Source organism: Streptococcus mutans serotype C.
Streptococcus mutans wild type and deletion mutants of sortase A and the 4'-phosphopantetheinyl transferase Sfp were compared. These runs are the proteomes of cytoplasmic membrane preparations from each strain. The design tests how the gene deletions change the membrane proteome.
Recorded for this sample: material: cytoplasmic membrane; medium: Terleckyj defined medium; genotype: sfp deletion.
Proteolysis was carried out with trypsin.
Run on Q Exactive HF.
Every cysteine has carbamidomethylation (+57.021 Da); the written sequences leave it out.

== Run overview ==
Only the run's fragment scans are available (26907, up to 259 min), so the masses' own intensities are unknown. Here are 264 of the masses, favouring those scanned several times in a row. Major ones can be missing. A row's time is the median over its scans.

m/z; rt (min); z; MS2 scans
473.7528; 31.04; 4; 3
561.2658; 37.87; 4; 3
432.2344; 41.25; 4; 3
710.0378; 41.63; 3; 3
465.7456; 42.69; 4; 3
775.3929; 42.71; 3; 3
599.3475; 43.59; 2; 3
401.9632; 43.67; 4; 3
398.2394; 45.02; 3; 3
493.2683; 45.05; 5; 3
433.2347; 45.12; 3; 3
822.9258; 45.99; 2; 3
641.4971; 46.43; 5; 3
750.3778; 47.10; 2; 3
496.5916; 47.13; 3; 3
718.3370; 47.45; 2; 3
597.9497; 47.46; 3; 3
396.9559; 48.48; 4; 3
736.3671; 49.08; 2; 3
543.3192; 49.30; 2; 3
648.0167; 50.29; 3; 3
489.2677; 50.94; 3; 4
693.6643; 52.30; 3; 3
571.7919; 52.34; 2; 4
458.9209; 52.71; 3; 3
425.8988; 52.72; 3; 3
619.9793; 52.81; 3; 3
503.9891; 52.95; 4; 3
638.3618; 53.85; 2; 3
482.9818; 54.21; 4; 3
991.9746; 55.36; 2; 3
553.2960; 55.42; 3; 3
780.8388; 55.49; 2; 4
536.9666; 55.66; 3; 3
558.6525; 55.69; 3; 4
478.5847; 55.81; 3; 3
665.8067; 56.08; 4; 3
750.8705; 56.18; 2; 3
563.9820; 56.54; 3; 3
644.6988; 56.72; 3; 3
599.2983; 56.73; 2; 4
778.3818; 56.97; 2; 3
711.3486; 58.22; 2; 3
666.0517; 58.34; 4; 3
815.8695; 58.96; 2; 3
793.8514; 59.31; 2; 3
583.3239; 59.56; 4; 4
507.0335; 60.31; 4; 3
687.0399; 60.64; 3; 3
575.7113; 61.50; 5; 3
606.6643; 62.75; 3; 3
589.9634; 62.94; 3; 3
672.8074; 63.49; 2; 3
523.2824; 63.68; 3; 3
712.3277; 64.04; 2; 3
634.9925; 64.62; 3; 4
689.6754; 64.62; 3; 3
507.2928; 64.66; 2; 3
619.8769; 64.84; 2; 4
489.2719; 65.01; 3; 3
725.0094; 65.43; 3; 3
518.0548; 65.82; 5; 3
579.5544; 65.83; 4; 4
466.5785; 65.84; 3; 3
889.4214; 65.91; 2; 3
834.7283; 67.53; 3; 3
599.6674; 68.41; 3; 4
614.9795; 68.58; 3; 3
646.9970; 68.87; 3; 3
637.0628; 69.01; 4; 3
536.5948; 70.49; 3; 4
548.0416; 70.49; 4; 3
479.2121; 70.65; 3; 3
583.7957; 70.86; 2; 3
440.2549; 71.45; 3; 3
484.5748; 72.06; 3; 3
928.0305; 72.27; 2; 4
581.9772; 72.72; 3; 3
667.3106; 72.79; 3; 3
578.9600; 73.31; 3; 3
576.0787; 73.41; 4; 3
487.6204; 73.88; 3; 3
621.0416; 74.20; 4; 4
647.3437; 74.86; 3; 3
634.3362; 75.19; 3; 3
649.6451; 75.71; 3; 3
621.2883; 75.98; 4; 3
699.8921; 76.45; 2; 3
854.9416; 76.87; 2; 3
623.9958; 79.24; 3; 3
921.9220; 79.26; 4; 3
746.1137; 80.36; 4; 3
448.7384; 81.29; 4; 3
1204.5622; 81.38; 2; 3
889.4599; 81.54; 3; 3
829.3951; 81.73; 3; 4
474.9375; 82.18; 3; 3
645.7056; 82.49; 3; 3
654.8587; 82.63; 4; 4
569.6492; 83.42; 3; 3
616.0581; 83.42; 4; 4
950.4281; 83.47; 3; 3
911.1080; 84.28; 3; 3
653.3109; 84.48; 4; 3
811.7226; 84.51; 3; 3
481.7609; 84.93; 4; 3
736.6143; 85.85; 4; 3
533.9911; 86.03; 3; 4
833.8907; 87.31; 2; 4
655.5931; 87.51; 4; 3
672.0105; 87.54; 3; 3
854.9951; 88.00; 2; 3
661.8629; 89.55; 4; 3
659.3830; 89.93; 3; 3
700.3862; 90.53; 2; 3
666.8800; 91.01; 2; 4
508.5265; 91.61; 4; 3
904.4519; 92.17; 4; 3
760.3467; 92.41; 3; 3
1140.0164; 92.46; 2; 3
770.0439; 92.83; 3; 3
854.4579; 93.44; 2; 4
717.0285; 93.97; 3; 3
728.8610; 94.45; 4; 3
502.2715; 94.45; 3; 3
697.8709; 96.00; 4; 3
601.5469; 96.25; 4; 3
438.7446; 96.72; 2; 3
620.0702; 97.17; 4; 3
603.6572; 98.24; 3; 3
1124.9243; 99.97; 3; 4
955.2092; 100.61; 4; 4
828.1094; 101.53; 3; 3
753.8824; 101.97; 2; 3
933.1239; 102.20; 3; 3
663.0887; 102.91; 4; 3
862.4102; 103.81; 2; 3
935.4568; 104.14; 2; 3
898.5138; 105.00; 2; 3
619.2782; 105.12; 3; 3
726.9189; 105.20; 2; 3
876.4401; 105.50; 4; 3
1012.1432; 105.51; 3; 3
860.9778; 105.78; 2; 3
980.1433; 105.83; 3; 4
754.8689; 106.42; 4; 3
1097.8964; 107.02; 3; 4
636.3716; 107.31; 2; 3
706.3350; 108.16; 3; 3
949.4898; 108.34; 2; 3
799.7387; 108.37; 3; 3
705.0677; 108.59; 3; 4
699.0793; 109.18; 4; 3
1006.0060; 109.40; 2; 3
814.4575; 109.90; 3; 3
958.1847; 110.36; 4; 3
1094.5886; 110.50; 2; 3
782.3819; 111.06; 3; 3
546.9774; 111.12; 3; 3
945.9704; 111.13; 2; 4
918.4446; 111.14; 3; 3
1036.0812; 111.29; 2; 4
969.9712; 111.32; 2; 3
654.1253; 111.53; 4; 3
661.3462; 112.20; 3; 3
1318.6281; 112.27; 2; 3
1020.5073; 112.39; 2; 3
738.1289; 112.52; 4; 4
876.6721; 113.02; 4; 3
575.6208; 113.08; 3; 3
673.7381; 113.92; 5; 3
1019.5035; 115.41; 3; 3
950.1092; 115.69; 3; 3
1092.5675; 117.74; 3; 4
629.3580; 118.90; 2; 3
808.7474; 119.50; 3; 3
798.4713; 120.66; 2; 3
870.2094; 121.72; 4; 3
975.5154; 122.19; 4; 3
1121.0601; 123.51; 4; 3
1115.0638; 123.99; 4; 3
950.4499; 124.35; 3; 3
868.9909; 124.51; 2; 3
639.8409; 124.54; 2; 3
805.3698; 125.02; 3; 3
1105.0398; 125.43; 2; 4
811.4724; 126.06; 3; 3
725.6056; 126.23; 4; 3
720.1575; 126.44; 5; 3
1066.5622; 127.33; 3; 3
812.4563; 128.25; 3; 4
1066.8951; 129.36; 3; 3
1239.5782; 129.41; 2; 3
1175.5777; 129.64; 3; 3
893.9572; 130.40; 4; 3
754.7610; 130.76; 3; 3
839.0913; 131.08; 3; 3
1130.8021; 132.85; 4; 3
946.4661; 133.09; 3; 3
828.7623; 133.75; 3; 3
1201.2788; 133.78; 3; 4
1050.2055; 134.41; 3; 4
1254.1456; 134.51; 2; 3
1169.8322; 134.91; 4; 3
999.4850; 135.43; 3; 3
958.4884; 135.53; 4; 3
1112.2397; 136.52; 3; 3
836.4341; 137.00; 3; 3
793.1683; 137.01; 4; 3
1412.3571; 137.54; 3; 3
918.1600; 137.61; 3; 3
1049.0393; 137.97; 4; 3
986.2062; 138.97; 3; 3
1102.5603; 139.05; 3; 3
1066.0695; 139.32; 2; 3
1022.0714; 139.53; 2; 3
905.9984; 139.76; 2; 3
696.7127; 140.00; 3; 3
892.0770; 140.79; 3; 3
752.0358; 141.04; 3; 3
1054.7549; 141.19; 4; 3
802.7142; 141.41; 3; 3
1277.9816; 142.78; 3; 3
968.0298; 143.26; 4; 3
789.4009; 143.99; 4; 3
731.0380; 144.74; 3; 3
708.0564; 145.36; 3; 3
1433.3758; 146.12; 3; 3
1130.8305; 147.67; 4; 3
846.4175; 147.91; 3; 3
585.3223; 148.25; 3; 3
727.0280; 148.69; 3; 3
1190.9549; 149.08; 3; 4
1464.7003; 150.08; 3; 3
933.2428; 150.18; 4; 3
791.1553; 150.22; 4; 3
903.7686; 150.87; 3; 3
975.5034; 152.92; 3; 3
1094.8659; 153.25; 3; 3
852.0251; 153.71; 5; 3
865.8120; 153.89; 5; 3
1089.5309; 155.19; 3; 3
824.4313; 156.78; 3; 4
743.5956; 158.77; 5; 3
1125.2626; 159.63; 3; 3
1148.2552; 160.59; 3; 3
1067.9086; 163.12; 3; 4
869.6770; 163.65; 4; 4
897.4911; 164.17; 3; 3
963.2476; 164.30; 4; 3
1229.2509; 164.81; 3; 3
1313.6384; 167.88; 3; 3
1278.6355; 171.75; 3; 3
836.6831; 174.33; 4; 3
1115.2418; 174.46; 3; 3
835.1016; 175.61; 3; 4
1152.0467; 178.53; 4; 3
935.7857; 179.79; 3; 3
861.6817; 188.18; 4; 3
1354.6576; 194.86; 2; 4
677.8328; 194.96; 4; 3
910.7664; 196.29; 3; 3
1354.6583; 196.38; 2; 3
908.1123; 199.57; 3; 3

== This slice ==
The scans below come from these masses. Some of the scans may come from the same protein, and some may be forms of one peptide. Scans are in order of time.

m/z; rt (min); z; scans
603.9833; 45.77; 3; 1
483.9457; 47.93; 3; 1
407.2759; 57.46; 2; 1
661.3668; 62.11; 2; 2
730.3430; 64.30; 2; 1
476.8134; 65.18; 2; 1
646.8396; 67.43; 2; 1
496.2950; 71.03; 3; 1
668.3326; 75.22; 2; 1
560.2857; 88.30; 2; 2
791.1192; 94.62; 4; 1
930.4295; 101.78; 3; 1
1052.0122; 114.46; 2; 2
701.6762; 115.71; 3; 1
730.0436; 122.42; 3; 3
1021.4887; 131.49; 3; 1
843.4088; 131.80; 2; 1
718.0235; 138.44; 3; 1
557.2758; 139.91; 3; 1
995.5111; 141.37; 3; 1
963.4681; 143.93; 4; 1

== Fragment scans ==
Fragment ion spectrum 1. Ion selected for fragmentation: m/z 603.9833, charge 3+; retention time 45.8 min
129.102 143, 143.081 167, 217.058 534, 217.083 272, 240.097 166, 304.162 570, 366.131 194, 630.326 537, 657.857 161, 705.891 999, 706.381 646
Proposed sequence: AAEQPPEQLSVLKDER
Match probability: 60%
Other candidates: something unlisted [40%]
Peak annotations: y2 +ER at 304.162 | y12++ at 705.891 | b2 +AA at 143.081

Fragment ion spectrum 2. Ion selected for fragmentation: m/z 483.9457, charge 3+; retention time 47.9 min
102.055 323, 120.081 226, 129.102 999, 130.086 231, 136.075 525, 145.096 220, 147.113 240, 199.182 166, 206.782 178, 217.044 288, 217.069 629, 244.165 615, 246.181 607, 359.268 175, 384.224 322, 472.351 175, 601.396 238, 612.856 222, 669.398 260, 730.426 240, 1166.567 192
Proposed sequence: KVLYSEEEIIVK
Match probability: 99%
Peak annotations: y1 +K at 147.113 | y2 +V at 246.181 | y3 +I at 359.268 | y4 +I at 472.351 | y5 +E at 601.396 | y6 +E at 730.426 | y1-H2O at 129.102 | y1-NH3 at 130.086 | Imm-E at 102.055 | Imm-Y at 136.075

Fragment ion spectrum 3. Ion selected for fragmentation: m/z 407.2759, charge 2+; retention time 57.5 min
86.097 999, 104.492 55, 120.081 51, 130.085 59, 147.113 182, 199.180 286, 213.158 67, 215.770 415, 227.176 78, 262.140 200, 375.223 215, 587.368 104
Proposed sequence: LLLVIDK
Match probability: 99%
Peak annotations: y1 +K at 147.113 | y2 +D at 262.140 | y3 +I at 375.223 | b2 +LL at 227.176 | y1-NH3 at 130.085 | a2 at 199.180 | int. LV at 213.158 | Imm-L/I at 86.097

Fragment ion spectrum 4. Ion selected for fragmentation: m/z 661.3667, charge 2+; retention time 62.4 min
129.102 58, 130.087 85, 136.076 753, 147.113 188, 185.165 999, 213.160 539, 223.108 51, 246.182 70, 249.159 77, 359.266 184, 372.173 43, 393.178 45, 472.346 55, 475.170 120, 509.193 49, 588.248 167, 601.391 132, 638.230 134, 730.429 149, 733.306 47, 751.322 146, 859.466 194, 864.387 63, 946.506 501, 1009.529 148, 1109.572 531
Against scan 2, this peptide measures about 128.10 Da lighter. The peaks in common include that scan's y1, y2, y3, y4, y5 and y6.
Proposed sequence: VLYSEEEIIVK
Match probability: 99%
Peak annotations: y1 +K at 147.113 | y2 +V at 246.182 | y3 +I at 359.266 | y4 +I at 472.346 | y5 +E at 601.391 | y6 +E at 730.429 | y7 +E at 859.466 | y8 +S at 946.506 | y9 +Y at 1109.572 | b2 +VL at 213.160 | y1-H2O at 129.102 | y1-NH3 at 130.087 | a2 at 185.165 | int. EEI at 372.173 | int. SEEE at 475.170 | Imm-Y at 136.076

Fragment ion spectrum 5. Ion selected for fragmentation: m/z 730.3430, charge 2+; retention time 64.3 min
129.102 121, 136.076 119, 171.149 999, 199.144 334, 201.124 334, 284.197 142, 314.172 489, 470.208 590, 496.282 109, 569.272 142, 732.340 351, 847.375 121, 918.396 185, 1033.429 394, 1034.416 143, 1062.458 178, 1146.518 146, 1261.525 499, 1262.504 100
Proposed sequence: VVDIDADYVCYK
Match probability: 99%
Peak annotations: y3 +CYK at 470.208 | y4 +V at 569.272 | y5 +Y at 732.340 | y6 +D at 847.375 | y7 +A at 918.396 | y8 +D at 1033.429 | y9 +I at 1146.518 | y10 +D at 1261.525 | b2 +VV at 199.144 | b3 +D at 314.172 | y1-H2O at 129.102 | a2 at 171.149 | Imm-Y at 136.076

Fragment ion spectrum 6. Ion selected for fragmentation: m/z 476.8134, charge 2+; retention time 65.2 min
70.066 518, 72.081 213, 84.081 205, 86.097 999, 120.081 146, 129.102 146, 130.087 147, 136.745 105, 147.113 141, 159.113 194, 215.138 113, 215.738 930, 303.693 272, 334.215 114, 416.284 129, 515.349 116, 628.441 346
Proposed sequence: NPLLVGVLK
Match probability: 99%
Peak annotations: y1 +K at 147.113 | y4 +GVL at 416.284 | y5 +V at 515.349 | y6 +L at 628.441 | y1-H2O at 129.102 | y1-NH3 at 130.087 | Imm-P at 70.066 | Imm-V at 72.081 | Imm-K-NH3 at 84.081 | Imm-L/I at 86.097

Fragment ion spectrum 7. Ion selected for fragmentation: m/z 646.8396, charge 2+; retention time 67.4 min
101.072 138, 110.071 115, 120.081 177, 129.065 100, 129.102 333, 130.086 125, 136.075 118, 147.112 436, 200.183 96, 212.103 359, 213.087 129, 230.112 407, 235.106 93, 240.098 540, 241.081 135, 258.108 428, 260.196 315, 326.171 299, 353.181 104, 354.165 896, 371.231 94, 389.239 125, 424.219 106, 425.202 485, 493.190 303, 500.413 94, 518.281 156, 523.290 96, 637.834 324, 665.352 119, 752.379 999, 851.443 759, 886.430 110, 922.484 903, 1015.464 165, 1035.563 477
Proposed sequence: QEIAVSFEEIK
Match probability: 99%
Peak annotations: y1 +K at 147.112 | y2 +I at 260.196 | y3 +E at 389.239 | y4 +E at 518.281 | y5 +F at 665.352 | y6 +S at 752.379 | y7 +V at 851.443 | y8 +A at 922.484 | y9 +I at 1035.563 | b2 +QE at 258.108 | y1-H2O at 129.102 | y1-NH3 at 130.086 | y3-H2O at 371.231 | b2-H2O at 240.098 | b2-NH3 at 241.081 | b3-H2O at 353.181 | b3-NH3 at 354.165 | b4-H2O at 424.219 | b4-NH3 at 425.202 | b5-H2O at 523.290 | b8-H2O at 886.430 | b9-H2O at 1015.464 | a1 at 101.072 | a2 at 230.112 | prec-H2O++ at 637.834 | int. SF at 235.106 | int. SFEE at 493.190 | Imm-F at 120.081

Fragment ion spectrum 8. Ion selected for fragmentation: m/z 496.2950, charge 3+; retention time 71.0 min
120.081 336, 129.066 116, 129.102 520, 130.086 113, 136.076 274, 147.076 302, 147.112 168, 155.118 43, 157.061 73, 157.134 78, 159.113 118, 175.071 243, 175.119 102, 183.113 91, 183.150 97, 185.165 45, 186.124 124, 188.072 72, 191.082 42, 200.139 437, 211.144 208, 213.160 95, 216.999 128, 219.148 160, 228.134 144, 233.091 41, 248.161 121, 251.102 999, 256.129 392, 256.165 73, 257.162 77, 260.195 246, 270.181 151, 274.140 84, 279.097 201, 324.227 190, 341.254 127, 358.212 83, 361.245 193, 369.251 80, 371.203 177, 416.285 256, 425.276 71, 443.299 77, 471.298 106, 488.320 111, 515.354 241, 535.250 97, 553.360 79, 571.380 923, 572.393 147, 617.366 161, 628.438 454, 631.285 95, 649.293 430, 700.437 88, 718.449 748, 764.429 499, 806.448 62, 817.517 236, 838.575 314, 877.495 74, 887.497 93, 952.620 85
Relative to scan 6, the neutral mass is about 534.25 Da heavier. Shared peaks include that scan's y1, y4, y5 and y6.
Proposed sequence: DYAGKNPLLVGVLK
Match probability: 90%
Peak annotations: y1 +K at 147.112 | y2 +L at 260.195 | y4 +GV at 416.285 | y5 +V at 515.354 | y6 +L at 628.438 | y8 +PL at 838.575 | y9 +N at 952.620 | b2 +DY at 279.097 | b5 +AGK at 535.250 | b6 +N at 649.293 | y1-H2O at 129.102 | y1-NH3 at 130.086 | y3-H2O at 341.254 | b6-H2O at 631.285 | a2 at 251.102 | int. VGV at 256.165 | int. AGK at 257.162 | int. LVG at 270.181 | int. PLL at 324.227 | int. LVGV at 369.251 | int. AGKN at 371.203 | Imm-Y at 136.076
Another precursor seems to contribute: SSVFPLLTK/2 at m/z 496.30, with b2 at 175.071 | y2 at 248.161 | b3 at 274.140 | y3 at 361.245 | y5 at 571.380 | y6 at 718.449 | y7 at 817.517

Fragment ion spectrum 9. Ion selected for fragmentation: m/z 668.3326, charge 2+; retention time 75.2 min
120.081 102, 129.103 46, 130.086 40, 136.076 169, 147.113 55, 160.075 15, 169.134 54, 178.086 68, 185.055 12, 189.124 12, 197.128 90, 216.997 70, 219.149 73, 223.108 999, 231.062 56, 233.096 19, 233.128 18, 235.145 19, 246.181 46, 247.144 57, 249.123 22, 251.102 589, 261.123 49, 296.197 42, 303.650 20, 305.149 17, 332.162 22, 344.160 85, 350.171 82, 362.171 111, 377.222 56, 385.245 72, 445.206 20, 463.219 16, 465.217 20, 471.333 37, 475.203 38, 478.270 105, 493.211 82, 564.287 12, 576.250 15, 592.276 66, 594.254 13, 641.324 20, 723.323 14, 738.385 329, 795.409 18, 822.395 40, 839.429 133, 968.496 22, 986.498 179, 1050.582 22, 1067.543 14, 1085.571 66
Proposed sequence: SYVFTPYTMVK
Match probability: 90%
Peak annotations: y1 +K at 147.113 | y2 +V at 246.181 | y3 +M at 377.222 | y4 +T at 478.270 | y6 +PY at 738.385 | y7 +T at 839.429 | y8 +F at 986.498 | y9 +V at 1085.571 | b2 +SY at 251.102 | b3 +V at 350.171 | y1-H2O at 129.103 | y1-NH3 at 130.086 | y8-H2O at 968.496 | b3-H2O at 332.162 | a2 at 223.108 | int. VF-CO at 219.149 | int. TM at 233.096 | int. PY-CO at 233.128 | int. VF at 247.144 | int. FT at 249.123 | int. PY at 261.123 | int. TPY-H2O at 344.160 | int. TPY at 362.171 | int. TPYT at 463.219 | int. PYTM at 493.211 | int. PYTMV at 592.276 | Imm-F at 120.081 | Imm-Y at 136.076

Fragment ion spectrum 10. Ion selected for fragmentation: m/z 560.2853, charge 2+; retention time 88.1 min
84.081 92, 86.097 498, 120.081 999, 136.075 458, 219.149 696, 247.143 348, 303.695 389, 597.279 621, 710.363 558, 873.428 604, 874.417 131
Proposed sequence: VFYIGSMFR
Match probability: 90%
Peak annotations: y5 at 597.279 | y6 +I at 710.363 | y7 +Y at 873.428 | b2 +VF at 247.143 | a2 at 219.149 | Imm-L/I at 86.097 | Imm-F at 120.081 | Imm-Y at 136.075

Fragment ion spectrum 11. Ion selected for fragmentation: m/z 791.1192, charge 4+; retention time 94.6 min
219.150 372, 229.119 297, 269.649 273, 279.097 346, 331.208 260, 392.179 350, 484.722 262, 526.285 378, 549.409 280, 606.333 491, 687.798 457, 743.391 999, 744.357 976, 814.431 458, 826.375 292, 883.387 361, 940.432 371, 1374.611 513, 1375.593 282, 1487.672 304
Proposed sequence: EDKEAVENAPSILDYLDDDSQAHFQGVR
Match probability: 90%
Peak annotations: y3 +GVR at 331.208 | y5 +FQ at 606.333 | y6 +H at 743.391 | y7 +A at 814.431 | y12 at 1374.611 | y12++ at 687.798 | y13 +L at 1487.672 | y13++ at 744.357 | y15++ +DY at 883.387 | b7-H2O++ at 392.179 | b9-H2O++ at 484.722 | int. VE at 229.119 | int. DY at 279.097 | int. PSILD at 526.285

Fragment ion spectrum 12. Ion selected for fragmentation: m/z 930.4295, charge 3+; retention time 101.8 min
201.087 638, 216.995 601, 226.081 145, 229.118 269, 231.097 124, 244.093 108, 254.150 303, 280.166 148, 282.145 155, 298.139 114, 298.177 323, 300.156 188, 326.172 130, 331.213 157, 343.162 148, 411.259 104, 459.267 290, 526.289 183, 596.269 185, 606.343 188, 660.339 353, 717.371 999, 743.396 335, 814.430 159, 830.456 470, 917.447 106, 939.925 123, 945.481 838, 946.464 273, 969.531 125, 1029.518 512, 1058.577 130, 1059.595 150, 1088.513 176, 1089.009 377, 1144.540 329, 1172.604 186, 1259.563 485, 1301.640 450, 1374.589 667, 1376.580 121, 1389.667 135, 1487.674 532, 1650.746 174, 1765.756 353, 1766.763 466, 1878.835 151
Compared with scan 11, this peptide measures about 372.18 Da lighter. Shared peaks include scan 11's y3, y5, y6, y7, y12 and y13.
Proposed sequence: EAVENAPSILDYLDDDSQAHFQGVR
Match probability: 90%
Peak annotations: y3 +GVR at 331.213 | y4 +Q at 459.267 | y5 +F at 606.343 | y6 +H at 743.396 | y7 +A at 814.430 | y9 +SQ at 1029.518 | y10 +D at 1144.540 | y11 +D at 1259.563 | y12 +D at 1374.589 | y13 +L at 1487.674 | y14 +Y at 1650.746 | y15 +D at 1765.756 | y16 +L at 1878.835 | y16++ at 939.925 | y19++ +PSI at 1088.513 | b2 +EA at 201.087 | b3 +V at 300.156 | b3-H2O at 282.145 | b6-H2O at 596.269 | int. EN-H2O at 226.081 | int. VE at 229.118 | int. EN at 244.093 | int. PSI-H2O at 280.166 | int. PSI at 298.177 | int. VEN at 343.162 | int. PSIL at 411.259 | y19++ isotope at 1089.009 | y15 isotope at 1766.763

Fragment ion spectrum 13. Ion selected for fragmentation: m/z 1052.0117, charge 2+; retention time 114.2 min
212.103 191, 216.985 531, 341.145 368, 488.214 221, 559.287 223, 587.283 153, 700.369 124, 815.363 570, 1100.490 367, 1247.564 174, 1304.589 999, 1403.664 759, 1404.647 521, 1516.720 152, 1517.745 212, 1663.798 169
Proposed sequence: VPNEFIVGFGLDYAENYR
Match probability: 90%
Peak annotations: y6 at 815.363 | y9 +GLD at 1100.490 | y10 +F at 1247.564 | y11 +G at 1304.589 | y12 +V at 1403.664 | y13 +I at 1516.720 | y14 +F at 1663.798 | b5 at 587.283 | b6 +I at 700.369 | a5 at 559.287 | int. PN at 212.103 | int. PNE at 341.145 | int. PNEF at 488.214

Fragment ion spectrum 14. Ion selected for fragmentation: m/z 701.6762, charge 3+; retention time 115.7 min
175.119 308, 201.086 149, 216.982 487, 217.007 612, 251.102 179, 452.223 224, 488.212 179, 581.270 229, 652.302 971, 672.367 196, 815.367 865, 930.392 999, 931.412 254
Proposed sequence: VPNEFIVGFGLDYAENYR
Match probability: 90%
Peak annotations: y1 +R at 175.119 | y3 +NY at 452.223 | y4 +E at 581.270 | y5 +A at 652.302 | y6 +Y at 815.367 | y7 +D at 930.392 | int. AE at 201.086 | int. PNEF at 488.212

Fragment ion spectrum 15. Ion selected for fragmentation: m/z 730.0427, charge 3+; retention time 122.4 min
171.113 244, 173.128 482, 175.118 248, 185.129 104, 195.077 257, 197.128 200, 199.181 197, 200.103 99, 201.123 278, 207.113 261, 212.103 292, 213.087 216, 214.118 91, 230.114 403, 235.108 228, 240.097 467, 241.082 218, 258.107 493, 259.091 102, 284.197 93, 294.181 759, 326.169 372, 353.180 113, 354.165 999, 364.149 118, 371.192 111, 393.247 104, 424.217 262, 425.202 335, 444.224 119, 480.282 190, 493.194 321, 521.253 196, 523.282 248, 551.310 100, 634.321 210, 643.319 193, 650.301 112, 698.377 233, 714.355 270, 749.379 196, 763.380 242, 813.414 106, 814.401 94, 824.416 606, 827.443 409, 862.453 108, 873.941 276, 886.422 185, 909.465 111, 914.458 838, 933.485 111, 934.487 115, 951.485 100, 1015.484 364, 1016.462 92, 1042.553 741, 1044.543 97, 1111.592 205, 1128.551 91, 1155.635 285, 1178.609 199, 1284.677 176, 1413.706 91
Relative to scan 7, the neutral mass is about 895.44 Da heavier. Recurring here: that scan's b2. Moved by the same mass: that scan's y1 to 1042.553 (y9 here), y2 to 1155.635 (y10 here), y3 to 1284.677 (y11 here), y4 to 1413.706 (y12 here).
Proposed sequence: QEIAVSFEEIKTDFASVFK
Match probability: 99%
Peak annotations: y2 +FK at 294.181 | y3 +V at 393.247 | y3++ at 197.128 | y4 +S at 480.282 | y5 +A at 551.310 | y6 +F at 698.377 | y7 +D at 813.414 | y8 +T at 914.458 | y9 +K at 1042.553 | y10 +I at 1155.635 | y11 +E at 1284.677 | y12 +E at 1413.706 | y14++ +SF at 824.416 | y15++ +V at 873.941 | y16++ +A at 909.465 | b2 +QE at 258.107 | b3 +I at 371.192 | y11-NH3++ at 634.321 | b2-H2O at 240.097 | b2-NH3 at 241.082 | b3-H2O at 353.180 | b3-NH3 at 354.165 | b4-H2O at 424.217 | b4-NH3 at 425.202 | b5-H2O at 523.282 | b8-H2O at 886.422 | b9-H2O at 1015.484 | b9-NH3 at 1016.462 | b10-H2O at 1128.551 | a2 at 230.114 | int. AV at 171.113 | int. IA at 185.129 | int. SF-CO at 207.113 | int. SF at 235.108 | int. EE at 259.091 | int. IAV at 284.197 | int. SFE at 364.149 | int. SFEE at 493.194
Another precursor seems to contribute: VNFTVPTGNFGNILAAYYAR/3 at m/z 730.05, with y1 at 175.118 | b2 at 214.118 | y5 at 643.319 | y6 at 714.355 | y7 at 827.443 | y10 at 1111.592

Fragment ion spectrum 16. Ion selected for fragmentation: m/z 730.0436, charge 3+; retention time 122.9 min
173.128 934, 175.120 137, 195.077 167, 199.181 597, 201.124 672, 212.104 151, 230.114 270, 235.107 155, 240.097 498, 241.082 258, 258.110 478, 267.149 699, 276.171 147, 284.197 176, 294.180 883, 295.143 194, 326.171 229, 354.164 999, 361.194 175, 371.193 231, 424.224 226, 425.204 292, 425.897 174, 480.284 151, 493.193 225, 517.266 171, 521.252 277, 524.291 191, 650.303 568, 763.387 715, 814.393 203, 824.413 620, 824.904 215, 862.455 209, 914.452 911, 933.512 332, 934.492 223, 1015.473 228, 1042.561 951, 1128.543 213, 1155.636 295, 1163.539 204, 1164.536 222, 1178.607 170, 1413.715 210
The same precursor as scan 15. Shared peaks include that scan's b3, y2, y4, y8, y9, y10, y12 and y14++.
Proposed sequence: QEIAVSFEEIKTDFASVFK
Match probability: 99%
Peak annotations: y2 +FK at 294.180 | y4 +SV at 480.284 | y8 at 914.452 | y9 +K at 1042.561 | y10 +I at 1155.636 | y12 +EE at 1413.715 | y14++ +SF at 824.413 | b2 +QE at 258.110 | b3 +I at 371.193 | y2-H2O at 276.171 | b2-H2O at 240.097 | b2-NH3 at 241.082 | b3-NH3 at 354.164 | b4-H2O at 424.224 | b4-NH3 at 425.204 | b9-H2O at 1015.473 | b10-H2O at 1128.543 | a2 at 230.114 | int. SF at 235.107 | int. IAV at 284.197 | int. SFEE at 493.193

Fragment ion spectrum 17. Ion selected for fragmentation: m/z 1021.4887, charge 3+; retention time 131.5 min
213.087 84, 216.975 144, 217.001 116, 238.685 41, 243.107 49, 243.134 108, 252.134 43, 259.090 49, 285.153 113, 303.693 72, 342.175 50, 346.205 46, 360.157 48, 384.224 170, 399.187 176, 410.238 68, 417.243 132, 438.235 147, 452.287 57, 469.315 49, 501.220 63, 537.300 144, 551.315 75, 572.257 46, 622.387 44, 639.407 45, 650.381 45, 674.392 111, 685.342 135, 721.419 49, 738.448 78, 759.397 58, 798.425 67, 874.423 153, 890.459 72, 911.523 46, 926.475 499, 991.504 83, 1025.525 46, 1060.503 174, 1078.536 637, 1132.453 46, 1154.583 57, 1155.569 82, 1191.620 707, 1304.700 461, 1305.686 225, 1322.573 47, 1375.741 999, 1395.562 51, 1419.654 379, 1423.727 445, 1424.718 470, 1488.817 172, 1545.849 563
Proposed sequence: LEEEIALLENQMTEPDFWDDNIAAQK
Match probability: 90%
Peak annotations: y3 +AQK at 346.205 | y4 +A at 417.243 | y7 +DNI at 759.397 | y8 +D at 874.423 | y9 +W at 1060.503 | y12 +PDF at 1419.654 | b2 +LE at 243.134 | b4 +EE at 501.220 | b6 +IA at 685.342 | b7 +L at 798.425 | b8 +L at 911.523 | b10 +EN at 1154.583

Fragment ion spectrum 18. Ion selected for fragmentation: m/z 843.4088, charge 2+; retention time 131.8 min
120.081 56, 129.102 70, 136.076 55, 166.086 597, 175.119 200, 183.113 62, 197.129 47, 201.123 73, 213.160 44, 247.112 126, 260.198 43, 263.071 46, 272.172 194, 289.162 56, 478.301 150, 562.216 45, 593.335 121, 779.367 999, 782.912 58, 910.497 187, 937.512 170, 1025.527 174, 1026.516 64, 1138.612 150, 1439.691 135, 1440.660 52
Proposed sequence: VM(+15.99)DGELDGFIDAFLK
Match probability: 99%
Peak annotations: y2 +LK at 260.198 | y4 +AF at 478.301 | y5 +D at 593.335 | y8 +GFI at 910.497 | y9 +D at 1025.527 | y10 +L at 1138.612 | y13 +DGE at 1439.691 | b2 +VM(+15.99) at 247.112 | y1-H2O at 129.102 | b2-CH4SO at 183.113 | Imm-F at 120.081

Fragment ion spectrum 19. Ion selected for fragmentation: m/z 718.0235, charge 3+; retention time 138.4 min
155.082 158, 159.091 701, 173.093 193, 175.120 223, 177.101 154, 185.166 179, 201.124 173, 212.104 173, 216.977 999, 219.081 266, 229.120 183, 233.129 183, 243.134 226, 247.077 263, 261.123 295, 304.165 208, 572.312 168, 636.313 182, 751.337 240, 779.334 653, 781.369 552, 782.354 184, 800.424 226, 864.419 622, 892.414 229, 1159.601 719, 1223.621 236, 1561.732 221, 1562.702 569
Proposed sequence: DMLEVLDIPYVIDTNM(+15.99)VR
Match probability: 90%
Peak annotations: y1 +R at 175.120 | y5 at 636.313 | y6 +D at 751.337 | y7 +I at 864.419 | y10 +PYV at 1223.621 | b2 +DM at 247.077 | y7-CH4SO at 800.424 | a2 at 219.081

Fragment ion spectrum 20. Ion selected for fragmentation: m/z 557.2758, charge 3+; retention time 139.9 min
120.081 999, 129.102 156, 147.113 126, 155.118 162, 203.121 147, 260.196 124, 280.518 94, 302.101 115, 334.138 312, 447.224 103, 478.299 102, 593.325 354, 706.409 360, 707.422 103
Relative to scan 18, the neutral mass is about 16.00 Da lighter. Shared peaks include scan 18's y2, y4 and y5.
Proposed sequence: VMDGELDGFIDAFLK
Match probability: 90%
Peak annotations: y1 +K at 147.113 | y2 +L at 260.196 | y4 +AF at 478.299 | y5 +D at 593.325 | y6 +I at 706.409 | y1-H2O at 129.102 | a2 at 203.121 | int. DAF at 334.138 | int. FIDA at 447.224 | Imm-F at 120.081

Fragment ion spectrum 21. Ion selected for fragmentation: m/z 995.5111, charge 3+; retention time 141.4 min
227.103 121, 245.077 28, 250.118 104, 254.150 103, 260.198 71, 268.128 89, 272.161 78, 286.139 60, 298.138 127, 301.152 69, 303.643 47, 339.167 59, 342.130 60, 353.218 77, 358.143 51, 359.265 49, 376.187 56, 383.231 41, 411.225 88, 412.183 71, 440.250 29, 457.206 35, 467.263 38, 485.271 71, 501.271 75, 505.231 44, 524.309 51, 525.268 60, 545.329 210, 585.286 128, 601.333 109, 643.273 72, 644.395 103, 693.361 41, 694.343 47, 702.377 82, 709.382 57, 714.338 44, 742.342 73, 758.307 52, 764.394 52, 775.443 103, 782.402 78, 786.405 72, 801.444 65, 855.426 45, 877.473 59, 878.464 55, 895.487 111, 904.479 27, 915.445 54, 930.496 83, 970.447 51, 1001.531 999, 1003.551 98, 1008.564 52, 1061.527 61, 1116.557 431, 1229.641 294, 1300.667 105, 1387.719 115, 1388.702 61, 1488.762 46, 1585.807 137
Proposed sequence: ALSVNPEAILFDEPTSALDPEMVGEVLK
Match probability: 99%
Peak annotations: y2 +LK at 260.198 | y3 +V at 359.265 | y5 +GE at 545.329 | y6 +V at 644.395 | y7 +M at 775.443 | y8 +E at 904.479 | y9 +P at 1001.531 | y9++ at 501.271 | y10 +D at 1116.557 | y11 +L at 1229.641 | y12 +A at 1300.667 | y13 +S at 1387.719 | y14 +T at 1488.762 | y15 +P at 1585.807 | y17++ +DE at 915.445 | b3 +ALS at 272.161 | b5 +VN at 485.271 | b8 +PEA at 782.402 | b9 +I at 895.487 | b10 +L at 1008.564 | b3-H2O at 254.150 | b4-H2O at 353.218 | b5-H2O at 467.263 | b7-H2O at 693.361 | b7-NH3 at 694.343 | b8-H2O at 764.394 | b9-H2O at 877.473 | b9-NH3 at 878.464 | int. PE at 227.103 | int. DE at 245.077 | int. PTS-H2O at 268.128 | int. PTS at 286.139 | int. PEA at 298.138 | int. SVN at 301.152 | int. DEP at 342.130 | int. PEM at 358.143 | int. LFD at 376.187 | int. PEAI at 411.225 | int. NPEA at 412.183 | int. LFDE at 505.231 | int. PEAIL at 524.309 | int. PTSALD at 585.286 | int. PEMVGE at 643.273

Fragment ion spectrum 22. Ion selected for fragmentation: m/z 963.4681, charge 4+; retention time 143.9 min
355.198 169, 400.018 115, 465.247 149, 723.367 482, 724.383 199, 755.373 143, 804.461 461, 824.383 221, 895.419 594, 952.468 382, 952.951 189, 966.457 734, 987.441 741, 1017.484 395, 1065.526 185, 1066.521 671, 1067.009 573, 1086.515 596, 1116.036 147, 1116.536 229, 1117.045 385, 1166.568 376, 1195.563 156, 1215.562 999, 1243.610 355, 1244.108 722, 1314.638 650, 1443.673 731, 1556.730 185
Proposed sequence: unknown

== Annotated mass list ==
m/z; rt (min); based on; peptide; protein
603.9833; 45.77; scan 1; AAEQPPEQLSVLKDER (uncertain); LHH domain-containing protein (Q8DV32), if the peptide is right
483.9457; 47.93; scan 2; KVLYSEEEIIVK; hpt
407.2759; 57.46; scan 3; LLLVIDK; hisS
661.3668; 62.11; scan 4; VLYSEEEIIVK; hpt
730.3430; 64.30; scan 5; VVDIDADYVCYK; hpt
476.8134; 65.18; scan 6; NPLLVGVLK; hpt
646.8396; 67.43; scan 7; QEIAVSFEEIK; hisS
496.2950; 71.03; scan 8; DYAGKNPLLVGVLK; hpt
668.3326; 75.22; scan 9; SYVFTPYTMVK; prfB
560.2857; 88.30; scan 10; VFYIGSMFR; hisS
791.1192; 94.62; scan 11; EDKEAVENAPSILDYLDDDSQAHFQGVR; hisS
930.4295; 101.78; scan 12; EAVENAPSILDYLDDDSQAHFQGVR; hisS
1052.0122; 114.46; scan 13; VPNEFIVGFGLDYAENYR; hpt
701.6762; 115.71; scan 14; VPNEFIVGFGLDYAENYR; hpt
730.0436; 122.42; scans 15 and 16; QEIAVSFEEIKTDFASVFK; hisS
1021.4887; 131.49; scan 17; LEEEIALLENQMTEPDFWDDNIAAQK; prfB
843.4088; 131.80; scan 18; VM(+15.99)DGELDGFIDAFLK; prfB
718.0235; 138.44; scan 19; DMLEVLDIPYVIDTNM(+15.99)VR; hisS
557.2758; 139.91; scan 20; VMDGELDGFIDAFLK; prfB
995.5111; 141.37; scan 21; ALSVNPEAILFDEPTSALDPEMVGEVLK; Amino acid ABC transporter ATP-binding protein (A0AAX1K0U5)
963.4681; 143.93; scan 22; unassigned; -

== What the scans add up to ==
- Scans 2, 4, 5, 6, 8, 13 and 14: 6 peptides of Hypoxanthine-guanine phosphoribosyltransferase (hpt, Q8DWM8). These scans cover residues 8-19, 30-43 and 136-165 of its 180 residues.
- Scans 3, 7, 10, 11, 12, 15, 16 and 19: 7 peptides of Histidine--tRNA ligase (hisS, Q8CWW2). These scans cover residues 106-114, 214-259, 312-318 and 404-422 of its 429 residues.
- Scans 9, 17, 18 and 20: 3 peptides of Peptide chain release factor 2 (prfB, A0AAX1K595). These scans cover residues 29-54, 322-332 and 346-360 of its 364 residues.